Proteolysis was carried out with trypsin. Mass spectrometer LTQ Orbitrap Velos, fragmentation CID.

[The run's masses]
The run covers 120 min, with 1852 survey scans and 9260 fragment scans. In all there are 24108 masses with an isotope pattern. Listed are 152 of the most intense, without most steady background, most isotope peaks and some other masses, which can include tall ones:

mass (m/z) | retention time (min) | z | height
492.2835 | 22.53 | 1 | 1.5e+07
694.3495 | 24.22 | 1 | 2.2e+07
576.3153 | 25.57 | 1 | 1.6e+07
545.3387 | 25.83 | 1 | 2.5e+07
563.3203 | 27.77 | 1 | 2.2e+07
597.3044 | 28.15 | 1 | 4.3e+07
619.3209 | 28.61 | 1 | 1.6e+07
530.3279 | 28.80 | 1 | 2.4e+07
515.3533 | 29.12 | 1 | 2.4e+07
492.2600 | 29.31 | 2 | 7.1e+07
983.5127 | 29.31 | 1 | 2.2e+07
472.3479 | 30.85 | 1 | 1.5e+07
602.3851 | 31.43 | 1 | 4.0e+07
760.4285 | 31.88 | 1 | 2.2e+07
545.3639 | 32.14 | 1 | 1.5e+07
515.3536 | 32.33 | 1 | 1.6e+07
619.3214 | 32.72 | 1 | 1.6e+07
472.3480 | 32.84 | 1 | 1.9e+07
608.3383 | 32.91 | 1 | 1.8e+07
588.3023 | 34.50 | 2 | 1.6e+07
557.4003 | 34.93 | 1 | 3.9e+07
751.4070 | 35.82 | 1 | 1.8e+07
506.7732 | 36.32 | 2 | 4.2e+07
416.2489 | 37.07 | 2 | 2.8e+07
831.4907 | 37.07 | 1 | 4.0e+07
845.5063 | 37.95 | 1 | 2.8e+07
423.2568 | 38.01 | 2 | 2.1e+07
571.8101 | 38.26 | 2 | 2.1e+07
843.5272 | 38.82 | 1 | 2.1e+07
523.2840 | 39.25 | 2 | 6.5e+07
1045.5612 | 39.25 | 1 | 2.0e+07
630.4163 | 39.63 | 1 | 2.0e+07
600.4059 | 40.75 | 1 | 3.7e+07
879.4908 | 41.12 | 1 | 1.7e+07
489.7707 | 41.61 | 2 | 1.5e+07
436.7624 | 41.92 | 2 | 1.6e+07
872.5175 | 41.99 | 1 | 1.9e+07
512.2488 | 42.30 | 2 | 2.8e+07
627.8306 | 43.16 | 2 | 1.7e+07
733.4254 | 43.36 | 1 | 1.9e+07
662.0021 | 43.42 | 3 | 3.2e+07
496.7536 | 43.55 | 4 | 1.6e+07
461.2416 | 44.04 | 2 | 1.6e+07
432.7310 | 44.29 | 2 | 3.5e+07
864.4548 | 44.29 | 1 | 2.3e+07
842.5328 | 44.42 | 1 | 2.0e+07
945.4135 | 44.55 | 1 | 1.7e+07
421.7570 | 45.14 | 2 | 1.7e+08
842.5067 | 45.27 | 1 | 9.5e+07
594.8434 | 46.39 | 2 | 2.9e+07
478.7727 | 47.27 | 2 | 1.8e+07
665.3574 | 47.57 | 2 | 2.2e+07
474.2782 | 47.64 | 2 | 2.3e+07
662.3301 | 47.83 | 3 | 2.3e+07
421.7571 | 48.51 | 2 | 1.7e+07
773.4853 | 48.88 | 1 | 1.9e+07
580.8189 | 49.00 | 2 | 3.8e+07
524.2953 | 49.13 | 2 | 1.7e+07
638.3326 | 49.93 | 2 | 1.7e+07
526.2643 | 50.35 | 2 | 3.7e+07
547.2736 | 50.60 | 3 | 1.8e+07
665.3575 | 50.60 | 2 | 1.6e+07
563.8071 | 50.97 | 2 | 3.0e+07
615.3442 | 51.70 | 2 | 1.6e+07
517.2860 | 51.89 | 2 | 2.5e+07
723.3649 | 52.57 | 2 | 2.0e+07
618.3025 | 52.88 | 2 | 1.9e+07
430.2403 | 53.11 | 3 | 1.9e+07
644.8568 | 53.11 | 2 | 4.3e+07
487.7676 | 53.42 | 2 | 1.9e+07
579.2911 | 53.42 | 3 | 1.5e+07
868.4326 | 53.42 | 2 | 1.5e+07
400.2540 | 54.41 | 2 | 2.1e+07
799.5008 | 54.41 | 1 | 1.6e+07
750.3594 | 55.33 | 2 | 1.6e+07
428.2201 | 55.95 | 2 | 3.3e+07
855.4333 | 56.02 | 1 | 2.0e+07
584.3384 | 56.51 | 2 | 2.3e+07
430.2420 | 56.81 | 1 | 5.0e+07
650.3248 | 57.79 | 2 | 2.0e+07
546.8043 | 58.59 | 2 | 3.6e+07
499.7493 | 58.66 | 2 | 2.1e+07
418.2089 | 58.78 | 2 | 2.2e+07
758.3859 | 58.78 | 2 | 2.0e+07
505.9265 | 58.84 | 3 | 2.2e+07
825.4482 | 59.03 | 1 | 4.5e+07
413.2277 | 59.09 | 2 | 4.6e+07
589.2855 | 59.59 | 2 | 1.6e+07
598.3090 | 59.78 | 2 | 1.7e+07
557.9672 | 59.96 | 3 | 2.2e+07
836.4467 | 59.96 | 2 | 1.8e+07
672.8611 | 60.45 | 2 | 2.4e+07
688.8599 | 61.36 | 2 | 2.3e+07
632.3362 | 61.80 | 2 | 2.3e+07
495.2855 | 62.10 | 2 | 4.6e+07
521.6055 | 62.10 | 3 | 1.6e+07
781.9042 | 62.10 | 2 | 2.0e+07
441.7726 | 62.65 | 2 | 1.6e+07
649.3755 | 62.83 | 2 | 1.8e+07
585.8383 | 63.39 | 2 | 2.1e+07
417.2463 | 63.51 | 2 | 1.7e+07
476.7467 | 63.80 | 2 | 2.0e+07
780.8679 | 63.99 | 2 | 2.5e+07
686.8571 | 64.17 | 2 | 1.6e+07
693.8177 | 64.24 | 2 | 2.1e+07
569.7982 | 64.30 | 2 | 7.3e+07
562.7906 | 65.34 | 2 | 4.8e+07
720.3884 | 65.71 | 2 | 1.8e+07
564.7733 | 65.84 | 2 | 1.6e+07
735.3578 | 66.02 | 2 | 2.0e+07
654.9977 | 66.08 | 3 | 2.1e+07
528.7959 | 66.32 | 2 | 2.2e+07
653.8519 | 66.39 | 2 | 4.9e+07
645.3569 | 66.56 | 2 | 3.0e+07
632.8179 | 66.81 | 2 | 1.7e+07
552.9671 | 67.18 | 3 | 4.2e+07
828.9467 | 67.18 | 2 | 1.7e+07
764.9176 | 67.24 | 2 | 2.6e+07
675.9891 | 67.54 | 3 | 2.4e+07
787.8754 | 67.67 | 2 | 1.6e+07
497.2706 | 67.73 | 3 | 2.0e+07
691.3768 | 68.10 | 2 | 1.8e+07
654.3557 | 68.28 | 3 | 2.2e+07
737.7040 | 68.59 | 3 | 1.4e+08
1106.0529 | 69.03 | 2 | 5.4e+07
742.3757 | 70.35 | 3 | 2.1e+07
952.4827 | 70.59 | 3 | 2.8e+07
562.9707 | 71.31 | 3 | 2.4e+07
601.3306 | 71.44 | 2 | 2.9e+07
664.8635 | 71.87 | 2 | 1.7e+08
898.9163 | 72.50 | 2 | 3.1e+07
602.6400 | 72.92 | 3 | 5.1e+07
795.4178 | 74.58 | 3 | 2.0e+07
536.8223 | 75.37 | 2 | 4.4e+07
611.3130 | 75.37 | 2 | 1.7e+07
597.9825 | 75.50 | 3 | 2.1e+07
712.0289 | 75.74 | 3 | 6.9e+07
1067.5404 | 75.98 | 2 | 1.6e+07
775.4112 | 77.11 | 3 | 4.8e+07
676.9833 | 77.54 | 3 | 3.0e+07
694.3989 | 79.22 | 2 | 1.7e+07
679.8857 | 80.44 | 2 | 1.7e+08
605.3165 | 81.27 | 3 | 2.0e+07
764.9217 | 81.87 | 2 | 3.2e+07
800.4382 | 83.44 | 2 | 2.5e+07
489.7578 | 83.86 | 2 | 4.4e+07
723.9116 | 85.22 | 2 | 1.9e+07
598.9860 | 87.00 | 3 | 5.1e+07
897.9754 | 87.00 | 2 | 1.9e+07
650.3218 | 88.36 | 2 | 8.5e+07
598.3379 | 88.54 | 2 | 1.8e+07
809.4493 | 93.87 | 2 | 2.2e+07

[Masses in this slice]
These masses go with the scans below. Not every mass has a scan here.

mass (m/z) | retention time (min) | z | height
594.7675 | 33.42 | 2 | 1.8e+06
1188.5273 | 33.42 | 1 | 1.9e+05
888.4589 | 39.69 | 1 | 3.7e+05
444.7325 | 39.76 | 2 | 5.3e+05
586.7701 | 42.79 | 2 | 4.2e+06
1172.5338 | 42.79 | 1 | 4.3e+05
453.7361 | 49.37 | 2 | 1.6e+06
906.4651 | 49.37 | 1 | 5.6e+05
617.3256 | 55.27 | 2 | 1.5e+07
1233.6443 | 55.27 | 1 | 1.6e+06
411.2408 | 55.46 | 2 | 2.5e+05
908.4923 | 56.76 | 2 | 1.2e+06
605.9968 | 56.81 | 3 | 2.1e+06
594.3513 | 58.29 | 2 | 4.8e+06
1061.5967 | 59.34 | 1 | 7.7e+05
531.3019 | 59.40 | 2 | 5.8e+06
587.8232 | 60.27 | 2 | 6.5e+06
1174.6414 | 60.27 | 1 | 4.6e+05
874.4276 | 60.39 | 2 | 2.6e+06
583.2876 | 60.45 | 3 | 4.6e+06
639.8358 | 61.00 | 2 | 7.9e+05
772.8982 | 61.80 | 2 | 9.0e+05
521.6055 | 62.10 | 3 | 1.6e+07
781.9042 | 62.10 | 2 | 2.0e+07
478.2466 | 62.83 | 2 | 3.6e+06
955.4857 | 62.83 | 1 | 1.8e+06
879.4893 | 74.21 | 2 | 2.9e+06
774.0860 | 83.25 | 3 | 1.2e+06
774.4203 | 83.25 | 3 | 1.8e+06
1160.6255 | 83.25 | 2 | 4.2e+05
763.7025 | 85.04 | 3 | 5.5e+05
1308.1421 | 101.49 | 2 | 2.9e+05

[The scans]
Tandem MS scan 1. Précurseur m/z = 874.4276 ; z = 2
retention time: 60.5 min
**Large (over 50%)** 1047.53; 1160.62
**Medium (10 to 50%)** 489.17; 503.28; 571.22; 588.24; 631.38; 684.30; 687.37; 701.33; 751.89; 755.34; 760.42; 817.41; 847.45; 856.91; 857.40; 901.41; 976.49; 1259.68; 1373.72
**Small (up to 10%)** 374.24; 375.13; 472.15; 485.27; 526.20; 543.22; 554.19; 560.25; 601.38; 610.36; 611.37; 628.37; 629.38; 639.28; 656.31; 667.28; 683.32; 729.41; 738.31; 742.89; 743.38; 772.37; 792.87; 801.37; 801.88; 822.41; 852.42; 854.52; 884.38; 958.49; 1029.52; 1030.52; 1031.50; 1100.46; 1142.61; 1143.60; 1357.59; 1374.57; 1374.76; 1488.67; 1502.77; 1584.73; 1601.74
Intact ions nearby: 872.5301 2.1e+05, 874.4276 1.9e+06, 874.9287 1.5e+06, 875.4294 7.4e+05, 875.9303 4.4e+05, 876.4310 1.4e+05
Proposed sequence: NMENVIAESEKENLK (confidence 0.99)
Interpreted peaks:
374.24: y3
375.13: b3
472.15: b4-NH3
485.27: y4-H2O
489.17: b4
503.28: y4
560.25: a5
571.22: b5-NH3
588.24: b5
631.38: y5
683.32: b6-H2O
684.30: b6-NH3
687.37: y12++
701.33: b6
742.89: y13-H2O++
743.38: y13-H2O++ isotope
751.89: y13++
755.34: b7-NH3
760.42: y6
772.37: b7
792.87: b14-NH3++
801.37: b14++
801.88: b14++ isotope
817.41: y14++
847.45: y7
884.38: b8-NH3
901.41: b8
958.49: y8-H2O
976.49: y8
1029.52: y9-H2O
1030.52: y9-NH3
1047.53: y9
1100.46: b10-NH3
1142.61: y10-H2O
1143.60: y10-NH3
1160.62: y10
1259.68: y11
1357.59: b12-NH3
1373.72: y12
1488.67: b13
1502.77: y13
1584.73: b14-NH3
1601.74: b14

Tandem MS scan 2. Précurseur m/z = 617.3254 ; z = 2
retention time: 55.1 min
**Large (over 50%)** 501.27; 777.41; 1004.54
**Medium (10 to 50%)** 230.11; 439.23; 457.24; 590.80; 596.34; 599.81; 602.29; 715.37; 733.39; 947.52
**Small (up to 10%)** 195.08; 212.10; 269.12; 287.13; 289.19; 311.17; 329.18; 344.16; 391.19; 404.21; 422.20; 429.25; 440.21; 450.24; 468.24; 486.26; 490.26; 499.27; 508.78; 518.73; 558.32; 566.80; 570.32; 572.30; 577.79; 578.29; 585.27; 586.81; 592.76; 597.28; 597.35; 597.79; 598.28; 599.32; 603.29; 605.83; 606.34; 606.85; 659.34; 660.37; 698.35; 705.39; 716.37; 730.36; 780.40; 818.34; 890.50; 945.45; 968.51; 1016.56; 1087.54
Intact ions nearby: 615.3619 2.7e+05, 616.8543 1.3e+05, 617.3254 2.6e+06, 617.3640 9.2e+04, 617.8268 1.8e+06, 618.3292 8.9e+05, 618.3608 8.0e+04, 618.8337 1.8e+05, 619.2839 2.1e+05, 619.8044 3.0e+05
Proposed sequence: TQGGLYIPDAAK (confidence 0.99)
Interpreted peaks:
212.10: b2-H2O
230.11: b2
269.12: b3-H2O
287.13: b3
289.19: y3
344.16: b4
391.19: int(GGLY)
404.21: y4
429.25: a5
439.23: b5-H2O
440.21: b5-NH3
457.24: b5
501.27: y5
566.80: y11++
596.34: y6-H2O
602.29: b6-H2O
705.39: a7
715.37: b7-H2O
716.37: b7-NH3
733.39: b7
777.41: y7
890.50: y8
947.52: y9
1004.54: y10
1087.54: b11

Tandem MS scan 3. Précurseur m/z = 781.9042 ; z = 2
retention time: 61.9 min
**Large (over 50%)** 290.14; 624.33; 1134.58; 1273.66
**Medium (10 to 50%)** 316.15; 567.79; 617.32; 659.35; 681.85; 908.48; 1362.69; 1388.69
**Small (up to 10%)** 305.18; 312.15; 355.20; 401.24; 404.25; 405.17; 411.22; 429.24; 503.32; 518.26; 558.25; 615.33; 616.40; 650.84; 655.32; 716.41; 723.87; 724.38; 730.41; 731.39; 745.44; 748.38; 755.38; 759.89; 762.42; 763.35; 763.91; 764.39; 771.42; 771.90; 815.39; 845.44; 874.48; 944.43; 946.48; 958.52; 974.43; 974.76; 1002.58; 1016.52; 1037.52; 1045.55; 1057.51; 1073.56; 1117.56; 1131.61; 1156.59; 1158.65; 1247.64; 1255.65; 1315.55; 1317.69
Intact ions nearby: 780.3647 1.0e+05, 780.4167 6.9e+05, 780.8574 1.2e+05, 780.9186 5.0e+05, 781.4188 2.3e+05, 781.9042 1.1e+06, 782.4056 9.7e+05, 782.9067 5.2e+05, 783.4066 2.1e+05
Proposed sequence: TVDLPEKYVLDDR (confidence 0.99)
Interpreted peaks:
290.14: y2
316.15: b3
355.20: int(PEK)
401.24: a4
405.17: y3
411.22: b4-H2O
429.24: b4
518.26: y4
567.79: y9++
615.33: y10-H2O++
617.32: y5
624.33: y10++
655.32: b6
681.85: y11++
730.41: int(PEKYVL)
731.39: y12++
763.35: y6-NH3
908.48: y7
946.48: b8
1037.52: y8
1045.55: b9
1134.58: y9
1158.65: b10
1255.65: b11-H2O
1273.66: b11
1362.69: y11
1388.69: b12

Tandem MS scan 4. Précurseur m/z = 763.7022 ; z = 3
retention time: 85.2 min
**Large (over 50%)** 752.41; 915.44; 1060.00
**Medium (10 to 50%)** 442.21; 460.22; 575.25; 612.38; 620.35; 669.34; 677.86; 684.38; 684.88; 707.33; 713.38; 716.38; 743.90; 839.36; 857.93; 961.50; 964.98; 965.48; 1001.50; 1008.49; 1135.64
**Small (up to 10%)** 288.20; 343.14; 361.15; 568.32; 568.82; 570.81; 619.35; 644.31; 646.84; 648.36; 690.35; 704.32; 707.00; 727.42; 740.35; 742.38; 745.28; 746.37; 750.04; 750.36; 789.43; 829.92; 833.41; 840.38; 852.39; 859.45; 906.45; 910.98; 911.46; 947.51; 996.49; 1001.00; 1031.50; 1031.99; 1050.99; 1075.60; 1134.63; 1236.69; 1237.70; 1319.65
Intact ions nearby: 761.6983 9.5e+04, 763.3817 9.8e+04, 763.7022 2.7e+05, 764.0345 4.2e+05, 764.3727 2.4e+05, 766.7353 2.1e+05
Proposed sequence: AVCSVDGMTADVHYLDPGLLGR (confidence 0.99)
Interpreted peaks:
343.14: b4-H2O
361.15: b4
442.21: b5-H2O
460.22: b5
570.81: y10++
575.25: b6
612.38: y6
620.35: y11++
669.34: y12-NH3++
677.86: y12++
707.00: y20+++
707.33: y20+++ isotope
713.38: y13++
727.42: y7
839.36: b16++
857.93: y16++
906.45: y17-H2O++
915.44: y17++
964.98: y18++
965.48: y18++ isotope
1008.49: y19++
1050.99: y20-H2O++
1060.00: y20++

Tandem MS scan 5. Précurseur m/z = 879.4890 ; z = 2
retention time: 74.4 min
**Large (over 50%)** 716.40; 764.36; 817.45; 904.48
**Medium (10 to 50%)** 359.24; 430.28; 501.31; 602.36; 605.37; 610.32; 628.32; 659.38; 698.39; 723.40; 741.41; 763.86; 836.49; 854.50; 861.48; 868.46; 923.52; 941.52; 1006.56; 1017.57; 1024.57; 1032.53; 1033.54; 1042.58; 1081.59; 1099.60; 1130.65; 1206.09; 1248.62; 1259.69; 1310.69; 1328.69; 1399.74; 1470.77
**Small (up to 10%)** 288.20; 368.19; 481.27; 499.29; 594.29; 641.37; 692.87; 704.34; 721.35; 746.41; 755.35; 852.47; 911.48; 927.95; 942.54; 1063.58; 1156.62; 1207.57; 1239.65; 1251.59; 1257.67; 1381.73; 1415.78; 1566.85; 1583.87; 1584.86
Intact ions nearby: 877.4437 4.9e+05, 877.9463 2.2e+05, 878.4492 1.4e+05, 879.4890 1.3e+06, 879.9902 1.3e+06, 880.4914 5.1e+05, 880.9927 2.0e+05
Proposed sequence: LSAAGVEILSTGGTAAALR (confidence 0.99)
Interpreted peaks:
288.20: y2
359.24: y3
430.28: y4
481.27: b6-H2O
499.29: b6
501.31: y5
602.36: y6
610.32: b7-H2O
628.32: b7
641.37: y7-H2O
659.38: y7
698.39: y8-H2O
716.40: y8
723.40: b8-H2O
741.41: b8
817.45: y9
836.49: b9-H2O
854.50: b9
904.48: y10
923.52: b10-H2O
941.52: b10
1017.57: y11
1024.57: b11-H2O
1042.58: b11
1081.59: b12-H2O
1099.60: b12
1130.65: y12
1156.62: b13
1239.65: b14-H2O
1257.67: b14
1259.69: y13
1310.69: b15-H2O
1328.69: b15
1381.73: b16-H2O
1399.74: b16
1415.78: y15
1470.77: b17
1583.87: b18
1584.86: b18 isotope

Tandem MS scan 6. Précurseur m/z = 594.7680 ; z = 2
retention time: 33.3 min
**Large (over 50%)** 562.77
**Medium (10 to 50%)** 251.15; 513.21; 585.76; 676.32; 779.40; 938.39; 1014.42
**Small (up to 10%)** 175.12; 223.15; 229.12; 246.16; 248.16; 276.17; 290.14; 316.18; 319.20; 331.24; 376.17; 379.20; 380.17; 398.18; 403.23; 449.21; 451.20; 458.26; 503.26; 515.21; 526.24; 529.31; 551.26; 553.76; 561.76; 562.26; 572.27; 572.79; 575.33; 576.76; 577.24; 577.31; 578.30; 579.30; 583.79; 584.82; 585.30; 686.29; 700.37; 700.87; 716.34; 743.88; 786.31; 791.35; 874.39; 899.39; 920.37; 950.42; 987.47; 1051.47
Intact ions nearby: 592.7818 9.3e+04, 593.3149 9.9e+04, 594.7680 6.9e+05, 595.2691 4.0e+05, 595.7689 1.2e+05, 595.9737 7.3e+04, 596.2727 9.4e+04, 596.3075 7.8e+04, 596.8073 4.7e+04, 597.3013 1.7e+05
Proposed sequence: HLM(+15.99)DSGELDR (confidence 0.99)
Interpreted peaks:
175.12: y1
223.15: a2
229.12: int(LD)
251.15: b2
290.14: y2
380.17: b3-H2O
398.18: b3
403.23: y3
449.21: b4-CH4SO
513.21: b4
526.24: y9++
562.77: parent-CH4SO++
572.27: y5-NH3
585.76: parent-H2O++
676.32: y6
786.31: b7
791.35: y7
874.39: y8-CH4SO
899.39: b8
920.37: y8-H2O
938.39: y8
950.42: b9-CH4SO
987.47: y9-CH4SO
1014.42: b9
1051.47: y9

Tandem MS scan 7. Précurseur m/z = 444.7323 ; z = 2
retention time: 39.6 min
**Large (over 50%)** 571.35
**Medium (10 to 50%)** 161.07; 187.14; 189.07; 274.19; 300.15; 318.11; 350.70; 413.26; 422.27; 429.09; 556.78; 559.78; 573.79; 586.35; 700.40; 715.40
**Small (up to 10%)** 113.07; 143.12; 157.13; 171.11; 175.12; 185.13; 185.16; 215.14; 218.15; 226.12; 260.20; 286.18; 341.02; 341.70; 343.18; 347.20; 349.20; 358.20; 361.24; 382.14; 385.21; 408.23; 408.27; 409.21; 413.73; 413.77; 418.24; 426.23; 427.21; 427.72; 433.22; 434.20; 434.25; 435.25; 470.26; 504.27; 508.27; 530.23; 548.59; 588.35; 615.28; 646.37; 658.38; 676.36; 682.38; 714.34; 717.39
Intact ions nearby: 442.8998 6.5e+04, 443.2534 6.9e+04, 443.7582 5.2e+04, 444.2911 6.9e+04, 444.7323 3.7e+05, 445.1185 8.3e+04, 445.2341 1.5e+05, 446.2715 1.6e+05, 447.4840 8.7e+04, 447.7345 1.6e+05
Proposed sequence: GMEPTVVR (confidence 0.85) / something else (confidence 0.15)
Interpreted peaks:
161.07: a2
175.12: y1
189.07: b2
274.19: y2
286.18: y5++
318.11: b3
341.70: y6-H2O++
350.70: y6++
571.35: y5
615.28: b6
682.38: y6-H2O
700.40: y6
714.34: b7

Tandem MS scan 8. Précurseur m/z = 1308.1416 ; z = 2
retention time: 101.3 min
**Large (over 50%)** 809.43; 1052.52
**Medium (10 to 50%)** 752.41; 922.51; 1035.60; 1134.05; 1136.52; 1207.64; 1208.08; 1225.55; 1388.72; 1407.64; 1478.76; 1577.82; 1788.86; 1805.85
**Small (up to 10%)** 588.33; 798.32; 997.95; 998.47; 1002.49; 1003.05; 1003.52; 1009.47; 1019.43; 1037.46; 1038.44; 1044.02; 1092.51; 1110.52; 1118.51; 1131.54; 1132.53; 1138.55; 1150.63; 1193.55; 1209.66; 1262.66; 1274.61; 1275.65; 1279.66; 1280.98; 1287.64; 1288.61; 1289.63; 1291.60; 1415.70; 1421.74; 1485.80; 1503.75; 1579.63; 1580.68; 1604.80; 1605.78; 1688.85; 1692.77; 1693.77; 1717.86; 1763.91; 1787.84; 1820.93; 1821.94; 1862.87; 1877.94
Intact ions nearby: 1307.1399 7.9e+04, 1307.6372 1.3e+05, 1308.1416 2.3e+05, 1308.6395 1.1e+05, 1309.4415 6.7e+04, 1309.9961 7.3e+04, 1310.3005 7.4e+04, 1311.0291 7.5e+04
Proposed sequence: TVFYPEGGGQTGDVGDLIGPFGYIR (confidence 0.90)
Interpreted peaks:
752.41: y6
809.43: y7
922.51: y8
1019.43: b10-NH3
1035.60: y9
1044.02: y21-H2O++
1150.63: y10
1207.64: y11
1208.08: y23++
1421.74: y13
1478.76: y14
1580.68: b16
1693.77: b17
1788.86: b18-H2O
1821.94: y18

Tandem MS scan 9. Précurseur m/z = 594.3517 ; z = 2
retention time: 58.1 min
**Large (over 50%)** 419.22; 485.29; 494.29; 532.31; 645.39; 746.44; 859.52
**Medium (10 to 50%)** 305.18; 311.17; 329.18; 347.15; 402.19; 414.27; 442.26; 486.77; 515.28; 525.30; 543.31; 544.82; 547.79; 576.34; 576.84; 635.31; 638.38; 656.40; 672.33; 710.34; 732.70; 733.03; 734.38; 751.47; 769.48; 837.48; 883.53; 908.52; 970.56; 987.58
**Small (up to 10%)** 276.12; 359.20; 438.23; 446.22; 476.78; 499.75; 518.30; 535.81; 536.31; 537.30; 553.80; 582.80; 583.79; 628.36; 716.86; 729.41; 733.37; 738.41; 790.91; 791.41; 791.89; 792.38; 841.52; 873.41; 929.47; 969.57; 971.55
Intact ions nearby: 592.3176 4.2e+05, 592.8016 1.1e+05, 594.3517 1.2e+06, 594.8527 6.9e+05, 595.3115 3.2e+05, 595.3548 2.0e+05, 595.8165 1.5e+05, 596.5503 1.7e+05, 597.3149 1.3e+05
Proposed sequence: VTQLTILNSAK (confidence 0.99)
Interpreted peaks:
305.18: y3
311.17: b3-H2O
329.18: b3
402.19: y4-NH3
414.27: a4
419.22: y4
442.26: b4
485.29: y9-H2O++
494.29: y9++
515.28: y5-NH3
525.30: b5-H2O
532.31: y5
535.81: y10-H2O++
536.31: y10-H2O++ isotope
543.31: b5
544.82: y10++
628.36: y6-NH3
638.38: b6-H2O
645.39: y6
656.40: b6
729.41: y7-NH3
746.44: y7
751.47: b7-H2O
769.48: b7
841.52: y8-H2O
859.52: y8
883.53: b8
969.57: y9-H2O
987.58: y9

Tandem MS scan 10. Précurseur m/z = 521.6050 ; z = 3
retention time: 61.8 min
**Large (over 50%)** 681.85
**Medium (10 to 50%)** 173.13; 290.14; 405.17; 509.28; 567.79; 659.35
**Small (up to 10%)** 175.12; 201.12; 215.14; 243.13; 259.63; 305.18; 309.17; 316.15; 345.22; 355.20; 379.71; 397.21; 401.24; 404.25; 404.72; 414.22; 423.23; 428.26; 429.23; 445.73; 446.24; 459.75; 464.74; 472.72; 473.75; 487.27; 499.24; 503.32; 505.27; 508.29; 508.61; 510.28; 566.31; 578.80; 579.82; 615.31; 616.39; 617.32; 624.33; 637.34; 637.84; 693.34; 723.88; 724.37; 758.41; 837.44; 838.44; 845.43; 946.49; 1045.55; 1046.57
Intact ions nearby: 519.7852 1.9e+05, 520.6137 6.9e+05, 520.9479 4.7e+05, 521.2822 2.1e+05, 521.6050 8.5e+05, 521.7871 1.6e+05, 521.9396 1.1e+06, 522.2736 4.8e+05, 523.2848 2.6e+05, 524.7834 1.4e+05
The same neutral mass as scan 3, at another charge and at about the same time. Shared peaks include that scan's b8, b9, y2, y3, y5, y9++, y10++ and y11++.
Proposed sequence: TVDLPEKYVLDDR (confidence 0.99)
Interpreted peaks:
173.13: a2
175.12: y1
201.12: b2
259.63: y4++
290.14: y2
309.17: y5++
316.15: b3
355.20: int(PEK)
401.24: a4
405.17: y3
429.23: b4
464.74: b8-H2O++
473.75: b8++
567.79: y9++
579.82: b10++
617.32: y5
624.33: y10++
637.34: b11++
637.84: b11++ isotope
681.85: y11++
946.49: b8
1045.55: b9

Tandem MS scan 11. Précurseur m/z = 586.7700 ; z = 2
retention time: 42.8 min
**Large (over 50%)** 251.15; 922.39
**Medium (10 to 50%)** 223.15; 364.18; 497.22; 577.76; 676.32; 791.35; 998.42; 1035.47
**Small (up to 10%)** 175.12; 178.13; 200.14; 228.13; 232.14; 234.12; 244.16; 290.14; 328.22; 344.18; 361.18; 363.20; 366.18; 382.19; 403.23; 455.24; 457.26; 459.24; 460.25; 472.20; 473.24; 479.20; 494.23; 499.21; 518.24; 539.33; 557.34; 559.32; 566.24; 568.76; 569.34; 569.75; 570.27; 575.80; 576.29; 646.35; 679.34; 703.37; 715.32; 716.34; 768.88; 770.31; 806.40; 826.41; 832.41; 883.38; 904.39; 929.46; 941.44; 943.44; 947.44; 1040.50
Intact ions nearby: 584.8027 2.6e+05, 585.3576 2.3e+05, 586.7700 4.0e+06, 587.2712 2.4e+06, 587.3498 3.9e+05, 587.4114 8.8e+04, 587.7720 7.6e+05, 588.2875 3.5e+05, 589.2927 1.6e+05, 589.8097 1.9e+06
Against scan 6, this peptide measures about 16.00 Da lighter. The peaks in common include that scan's b2, y1, y2, y3, y6 and y7. Moved by the same mass: that scan's b3 to 382.19, b4 to 497.22, b7 to 770.31, b9 to 998.42, y8 to 922.39.
Proposed sequence: HLMDSGELDR (confidence 0.99)
Interpreted peaks:
175.12: y1
223.15: a2
251.15: b2
290.14: y2
364.18: b3-H2O
382.19: b3
403.23: y3
497.22: b4
518.24: y9++
566.24: b5-H2O
577.76: parent-H2O++
676.32: y6
770.31: b7
791.35: y7
922.39: y8
998.42: b9
1035.47: y9

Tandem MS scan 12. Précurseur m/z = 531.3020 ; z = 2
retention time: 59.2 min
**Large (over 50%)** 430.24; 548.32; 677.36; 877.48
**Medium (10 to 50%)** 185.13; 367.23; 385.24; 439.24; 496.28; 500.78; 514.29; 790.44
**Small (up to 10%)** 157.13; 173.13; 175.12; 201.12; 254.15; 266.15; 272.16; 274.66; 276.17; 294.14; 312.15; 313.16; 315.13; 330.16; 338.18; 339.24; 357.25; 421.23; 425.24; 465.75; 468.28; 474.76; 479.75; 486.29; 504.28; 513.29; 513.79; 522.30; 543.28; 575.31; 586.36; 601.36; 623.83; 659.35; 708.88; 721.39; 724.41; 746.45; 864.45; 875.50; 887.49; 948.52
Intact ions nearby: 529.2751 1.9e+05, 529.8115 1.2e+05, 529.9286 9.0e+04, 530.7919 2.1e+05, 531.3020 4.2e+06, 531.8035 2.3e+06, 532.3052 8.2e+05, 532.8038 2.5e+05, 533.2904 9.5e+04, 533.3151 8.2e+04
Proposed sequence: LASIEPLYR (confidence 0.99)
Interpreted peaks:
157.13: a2
173.13: int(SI-CO)
175.12: y1
185.13: b2
201.12: int(SI)
254.15: b3-H2O
266.15: y4-NH3++
272.16: b3
274.66: y4++
312.15: int(SIE-H2O)
330.16: int(SIE)
338.18: y2
357.25: a4
367.23: b4-H2O
385.24: b4
430.24: y7-H2O++
439.24: y7++
465.75: y8-H2O++
474.76: y8++
486.29: a5
496.28: b5-H2O
514.29: b5
522.30: parent-H2O++
548.32: y4
659.35: y5-H2O
677.36: y5
790.44: y6
877.48: y7
887.49: b8
948.52: y8

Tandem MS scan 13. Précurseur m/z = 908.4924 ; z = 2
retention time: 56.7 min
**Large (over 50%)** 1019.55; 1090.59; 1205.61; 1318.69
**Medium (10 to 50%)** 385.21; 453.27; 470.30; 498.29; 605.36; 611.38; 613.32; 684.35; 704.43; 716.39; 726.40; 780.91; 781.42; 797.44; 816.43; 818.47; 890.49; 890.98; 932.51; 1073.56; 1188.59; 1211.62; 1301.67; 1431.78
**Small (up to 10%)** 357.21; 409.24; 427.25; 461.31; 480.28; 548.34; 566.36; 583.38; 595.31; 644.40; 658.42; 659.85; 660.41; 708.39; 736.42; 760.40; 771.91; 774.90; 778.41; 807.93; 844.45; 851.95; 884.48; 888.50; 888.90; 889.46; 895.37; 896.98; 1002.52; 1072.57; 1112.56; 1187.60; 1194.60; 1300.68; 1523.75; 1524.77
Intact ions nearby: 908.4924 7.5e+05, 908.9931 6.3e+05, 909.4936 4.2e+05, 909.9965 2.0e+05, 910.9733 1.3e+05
Proposed sequence: LAAEIIDASNNVGSSVKK (confidence 0.99)
Interpreted peaks:
357.21: a4
385.21: b4
427.25: int(AEII)
461.31: y4
470.30: a5
480.28: b5-H2O
498.29: b5
548.34: y5
583.38: a6
605.36: y6
611.38: b6
659.85: y13++
704.43: y7
708.39: b7-H2O
716.39: y14++
726.40: b7
771.91: y15-H2O++
780.91: y15++
781.42: y15++ isotope
797.44: b8
816.43: y16++
818.47: y8
851.95: y17++
884.48: b9
932.51: y9
1002.52: y10-NH3
1019.55: y10
1072.57: y11-H2O
1073.56: y11-NH3
1090.59: y11
1112.56: b11
1187.60: y12-H2O
1188.59: y12-NH3
1194.60: b12-NH3
1205.61: y12
1211.62: b12
1300.68: y13-H2O
1301.67: y13-NH3
1318.69: y13
1431.78: y14

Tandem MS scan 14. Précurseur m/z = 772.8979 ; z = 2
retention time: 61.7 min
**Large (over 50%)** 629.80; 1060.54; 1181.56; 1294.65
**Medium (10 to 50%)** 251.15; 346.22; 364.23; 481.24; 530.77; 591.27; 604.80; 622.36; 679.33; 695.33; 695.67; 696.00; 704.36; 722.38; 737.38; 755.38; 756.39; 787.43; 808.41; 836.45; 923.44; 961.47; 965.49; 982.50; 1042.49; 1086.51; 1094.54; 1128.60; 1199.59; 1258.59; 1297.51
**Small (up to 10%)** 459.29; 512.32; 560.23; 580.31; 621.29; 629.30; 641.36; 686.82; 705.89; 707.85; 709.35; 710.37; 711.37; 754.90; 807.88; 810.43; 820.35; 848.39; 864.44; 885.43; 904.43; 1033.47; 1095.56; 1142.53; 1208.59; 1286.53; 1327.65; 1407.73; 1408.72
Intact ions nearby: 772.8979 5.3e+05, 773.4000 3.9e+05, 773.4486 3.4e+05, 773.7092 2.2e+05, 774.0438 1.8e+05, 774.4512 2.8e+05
Proposed sequence: HLLSEEVDYIQAK (confidence 0.99)
Interpreted peaks:
251.15: b2
346.22: b3-H2O
364.23: b3
459.29: y4
580.31: b5
622.36: y5
704.36: y12++
709.35: b6
737.38: y6
808.41: b7
836.45: y7
923.44: b8
965.49: y8
1086.51: b9
1094.54: y9
1181.56: y10
1199.59: b10
1294.65: y11
1327.65: b11
1407.73: y12
1408.72: y12 isotope

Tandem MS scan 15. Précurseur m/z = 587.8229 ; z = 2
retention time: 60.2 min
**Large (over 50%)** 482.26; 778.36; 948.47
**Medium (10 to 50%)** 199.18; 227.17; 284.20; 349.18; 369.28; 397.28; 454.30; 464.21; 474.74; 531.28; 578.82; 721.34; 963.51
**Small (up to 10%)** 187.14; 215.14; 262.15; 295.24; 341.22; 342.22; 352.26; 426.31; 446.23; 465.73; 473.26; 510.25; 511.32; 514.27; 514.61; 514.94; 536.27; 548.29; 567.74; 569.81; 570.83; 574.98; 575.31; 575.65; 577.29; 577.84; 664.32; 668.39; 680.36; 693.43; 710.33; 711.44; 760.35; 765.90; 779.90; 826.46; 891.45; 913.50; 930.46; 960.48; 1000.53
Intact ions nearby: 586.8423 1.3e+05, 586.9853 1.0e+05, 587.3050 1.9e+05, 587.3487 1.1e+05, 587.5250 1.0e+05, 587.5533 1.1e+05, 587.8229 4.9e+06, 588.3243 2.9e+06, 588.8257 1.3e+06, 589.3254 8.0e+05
Proposed sequence: IIGLGGSLDSSR (confidence 0.99)
Interpreted peaks:
199.18: a2
227.17: b2
262.15: y2
284.20: b3
341.22: int(IGLG)
349.18: y3
369.28: a4
397.28: b4
426.31: a5
446.23: y9++
454.30: b5
464.21: y4
465.73: y10-H2O++
474.74: y10++
511.32: b6
531.28: y11++
577.29: y5
578.82: parent-H2O++
664.32: y6
693.43: b8-H2O
711.44: b8
721.34: y7
760.35: y8-H2O
778.36: y8
826.46: b9
891.45: y9
913.50: b10
930.46: y10-H2O
948.47: y10
1000.53: b11

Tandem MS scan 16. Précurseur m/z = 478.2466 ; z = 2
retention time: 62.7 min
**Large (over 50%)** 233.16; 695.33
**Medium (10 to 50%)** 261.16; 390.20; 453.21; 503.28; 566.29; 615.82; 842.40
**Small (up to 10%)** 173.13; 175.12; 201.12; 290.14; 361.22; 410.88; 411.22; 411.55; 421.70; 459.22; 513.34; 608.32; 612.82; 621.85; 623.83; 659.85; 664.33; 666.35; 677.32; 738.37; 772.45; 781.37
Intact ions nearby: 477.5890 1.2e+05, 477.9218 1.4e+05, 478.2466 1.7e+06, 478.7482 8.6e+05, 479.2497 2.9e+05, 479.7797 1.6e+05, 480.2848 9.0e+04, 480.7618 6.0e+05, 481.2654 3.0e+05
Proposed sequence: IFELYDR (confidence 0.99)
Interpreted peaks:
175.12: y1
233.16: a2
261.16: b2
290.14: y2
390.20: b3
421.70: y6++
453.21: y3
503.28: b4
566.29: y4
666.35: b5
677.32: y5-H2O
695.33: y5
781.37: b6
842.40: y6

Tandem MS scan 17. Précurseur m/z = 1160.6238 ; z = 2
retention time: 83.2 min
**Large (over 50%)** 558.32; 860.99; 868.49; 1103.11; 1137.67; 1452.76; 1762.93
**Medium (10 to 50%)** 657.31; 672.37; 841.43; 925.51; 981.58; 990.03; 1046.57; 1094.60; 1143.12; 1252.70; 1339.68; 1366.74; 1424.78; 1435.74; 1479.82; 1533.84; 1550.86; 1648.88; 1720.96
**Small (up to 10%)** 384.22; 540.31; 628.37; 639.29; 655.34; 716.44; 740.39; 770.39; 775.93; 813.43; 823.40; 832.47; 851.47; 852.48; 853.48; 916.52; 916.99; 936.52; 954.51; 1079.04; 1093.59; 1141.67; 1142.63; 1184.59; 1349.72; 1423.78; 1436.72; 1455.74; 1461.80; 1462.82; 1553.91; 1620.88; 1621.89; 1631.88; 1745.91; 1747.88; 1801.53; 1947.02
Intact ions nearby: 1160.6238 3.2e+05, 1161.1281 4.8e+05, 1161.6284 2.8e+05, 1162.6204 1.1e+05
Proposed sequence: DLIEEGIALNDRLPVNPSGGLK (confidence 0.99)
Interpreted peaks:
540.31: y6-H2O
558.32: y6
639.29: b6-H2O
655.34: y7-NH3
657.31: b6
672.37: y7
770.39: b7
775.93: y15++
813.43: a8
832.47: y16++
841.43: b8
852.48: y17-NH3++
860.99: y17++
868.49: y9
916.99: y18-NH3++
925.51: y18++
954.51: b9
981.58: y10
990.03: y19++
1046.57: y20++
1094.60: y21-NH3++
1103.11: y21++
1137.67: y11
1252.70: y12
1339.68: b12
1349.72: y13-NH3
1366.74: y13
1424.78: a13
1435.74: b13-NH3
1452.76: b13
1479.82: y14
1533.84: y15-NH3
1550.86: y15
1620.88: a15
1621.89: a15 isotope
1648.88: b15
1720.96: y17
1745.91: b16-NH3
1762.93: b16
1947.02: b18

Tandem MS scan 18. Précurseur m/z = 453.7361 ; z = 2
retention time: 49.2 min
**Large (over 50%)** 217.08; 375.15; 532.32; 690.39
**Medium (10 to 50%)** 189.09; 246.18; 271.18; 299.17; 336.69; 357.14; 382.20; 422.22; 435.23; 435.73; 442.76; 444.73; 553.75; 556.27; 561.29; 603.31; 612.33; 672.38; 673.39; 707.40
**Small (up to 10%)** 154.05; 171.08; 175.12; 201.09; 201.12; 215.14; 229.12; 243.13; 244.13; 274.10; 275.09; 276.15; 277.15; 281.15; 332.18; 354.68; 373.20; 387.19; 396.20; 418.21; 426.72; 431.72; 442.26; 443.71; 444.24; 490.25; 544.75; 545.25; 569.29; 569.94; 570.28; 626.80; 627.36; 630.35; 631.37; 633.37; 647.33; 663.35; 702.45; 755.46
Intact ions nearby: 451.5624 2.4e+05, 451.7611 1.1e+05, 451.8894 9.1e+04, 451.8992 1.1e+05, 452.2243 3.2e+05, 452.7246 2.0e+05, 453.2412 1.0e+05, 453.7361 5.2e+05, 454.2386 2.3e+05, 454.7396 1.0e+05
Proposed sequence: SEGTPLFR (confidence 0.90)
Interpreted peaks:
175.12: y1
189.09: a2
217.08: b2
274.10: b3
336.69: y6-H2O++
357.14: b4-H2O
375.15: b4
444.73: parent-H2O++
532.32: y4
633.37: y5
672.38: y6-H2O
690.39: y6

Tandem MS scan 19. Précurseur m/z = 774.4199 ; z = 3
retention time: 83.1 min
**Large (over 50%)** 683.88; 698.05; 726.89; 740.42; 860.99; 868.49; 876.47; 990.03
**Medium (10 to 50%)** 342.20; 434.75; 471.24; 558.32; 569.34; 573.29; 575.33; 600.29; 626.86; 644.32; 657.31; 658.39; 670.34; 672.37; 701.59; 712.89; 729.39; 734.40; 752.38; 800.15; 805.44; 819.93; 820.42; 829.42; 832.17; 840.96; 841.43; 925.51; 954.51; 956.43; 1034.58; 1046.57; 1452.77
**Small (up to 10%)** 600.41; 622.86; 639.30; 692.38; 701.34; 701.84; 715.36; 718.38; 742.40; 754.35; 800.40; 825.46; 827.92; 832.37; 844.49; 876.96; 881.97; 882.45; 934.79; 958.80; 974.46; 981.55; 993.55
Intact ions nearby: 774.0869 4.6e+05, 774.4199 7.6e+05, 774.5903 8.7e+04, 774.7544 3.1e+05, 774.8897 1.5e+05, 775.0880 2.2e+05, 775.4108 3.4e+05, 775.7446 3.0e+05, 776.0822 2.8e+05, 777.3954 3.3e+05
Proposed sequence: DLIEEGIALNDRLPVNPSGGLK as its M+1 isotope (confidence 0.99)
Interpreted peaks:
342.20: b3
434.75: y9++
471.24: b4
558.32: y6
569.34: y11++
600.29: b5
626.86: y12++
639.30: b6-H2O
657.31: b6
670.34: b12++
672.37: y7
683.88: y13++
698.05: y20+++
726.89: b13++
740.42: y14++
752.38: b7-H2O
841.43: b8
860.99: y17++
868.49: y9
881.97: b16++
925.51: y18++
954.51: b9
990.03: y19++
1046.57: y20++
1452.77: b13

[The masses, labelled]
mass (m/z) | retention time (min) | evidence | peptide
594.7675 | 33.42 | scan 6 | HLM(+15.99)DSGELDR
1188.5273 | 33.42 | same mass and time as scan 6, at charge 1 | HLM(+15.99)DSGELDR
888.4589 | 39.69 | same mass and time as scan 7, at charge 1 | GMEPTVVR
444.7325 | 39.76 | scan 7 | GMEPTVVR
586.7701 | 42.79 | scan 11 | HLMDSGELDR
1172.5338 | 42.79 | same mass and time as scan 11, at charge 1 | HLMDSGELDR
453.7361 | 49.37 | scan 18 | SEGTPLFR
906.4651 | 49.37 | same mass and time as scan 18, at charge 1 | SEGTPLFR
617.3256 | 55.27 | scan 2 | TQGGLYIPDAAK
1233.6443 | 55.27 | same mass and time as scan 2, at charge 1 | TQGGLYIPDAAK
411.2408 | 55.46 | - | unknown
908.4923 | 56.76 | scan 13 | LAAEIIDASNNVGSSVKK
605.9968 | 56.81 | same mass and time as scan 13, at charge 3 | LAAEIIDASNNVGSSVKK
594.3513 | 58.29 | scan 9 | VTQLTILNSAK
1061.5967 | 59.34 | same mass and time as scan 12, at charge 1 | LASIEPLYR
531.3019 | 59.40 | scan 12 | LASIEPLYR
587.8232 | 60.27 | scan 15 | IIGLGGSLDSSR
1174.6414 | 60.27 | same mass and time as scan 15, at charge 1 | IIGLGGSLDSSR
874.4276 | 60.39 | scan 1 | NMENVIAESEKENLK
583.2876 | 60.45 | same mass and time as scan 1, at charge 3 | NMENVIAESEKENLK
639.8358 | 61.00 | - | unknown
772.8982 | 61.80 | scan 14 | HLLSEEVDYIQAK
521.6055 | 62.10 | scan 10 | TVDLPEKYVLDDR
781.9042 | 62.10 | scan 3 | TVDLPEKYVLDDR
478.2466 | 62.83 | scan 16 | IFELYDR
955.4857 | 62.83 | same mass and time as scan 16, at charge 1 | IFELYDR
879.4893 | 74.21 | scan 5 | LSAAGVEILSTGGTAAALR
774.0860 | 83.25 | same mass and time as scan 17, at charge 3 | DLIEEGIALNDRLPVNPSGGLK
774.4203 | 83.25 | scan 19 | DLIEEGIALNDRLPVNPSGGLK as its M+1 isotope
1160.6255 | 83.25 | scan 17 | DLIEEGIALNDRLPVNPSGGLK
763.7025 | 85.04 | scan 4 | AVCSVDGMTADVHYLDPGLLGR
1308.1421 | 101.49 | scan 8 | TVFYPEGGGQTGDVGDLIGPFGYIR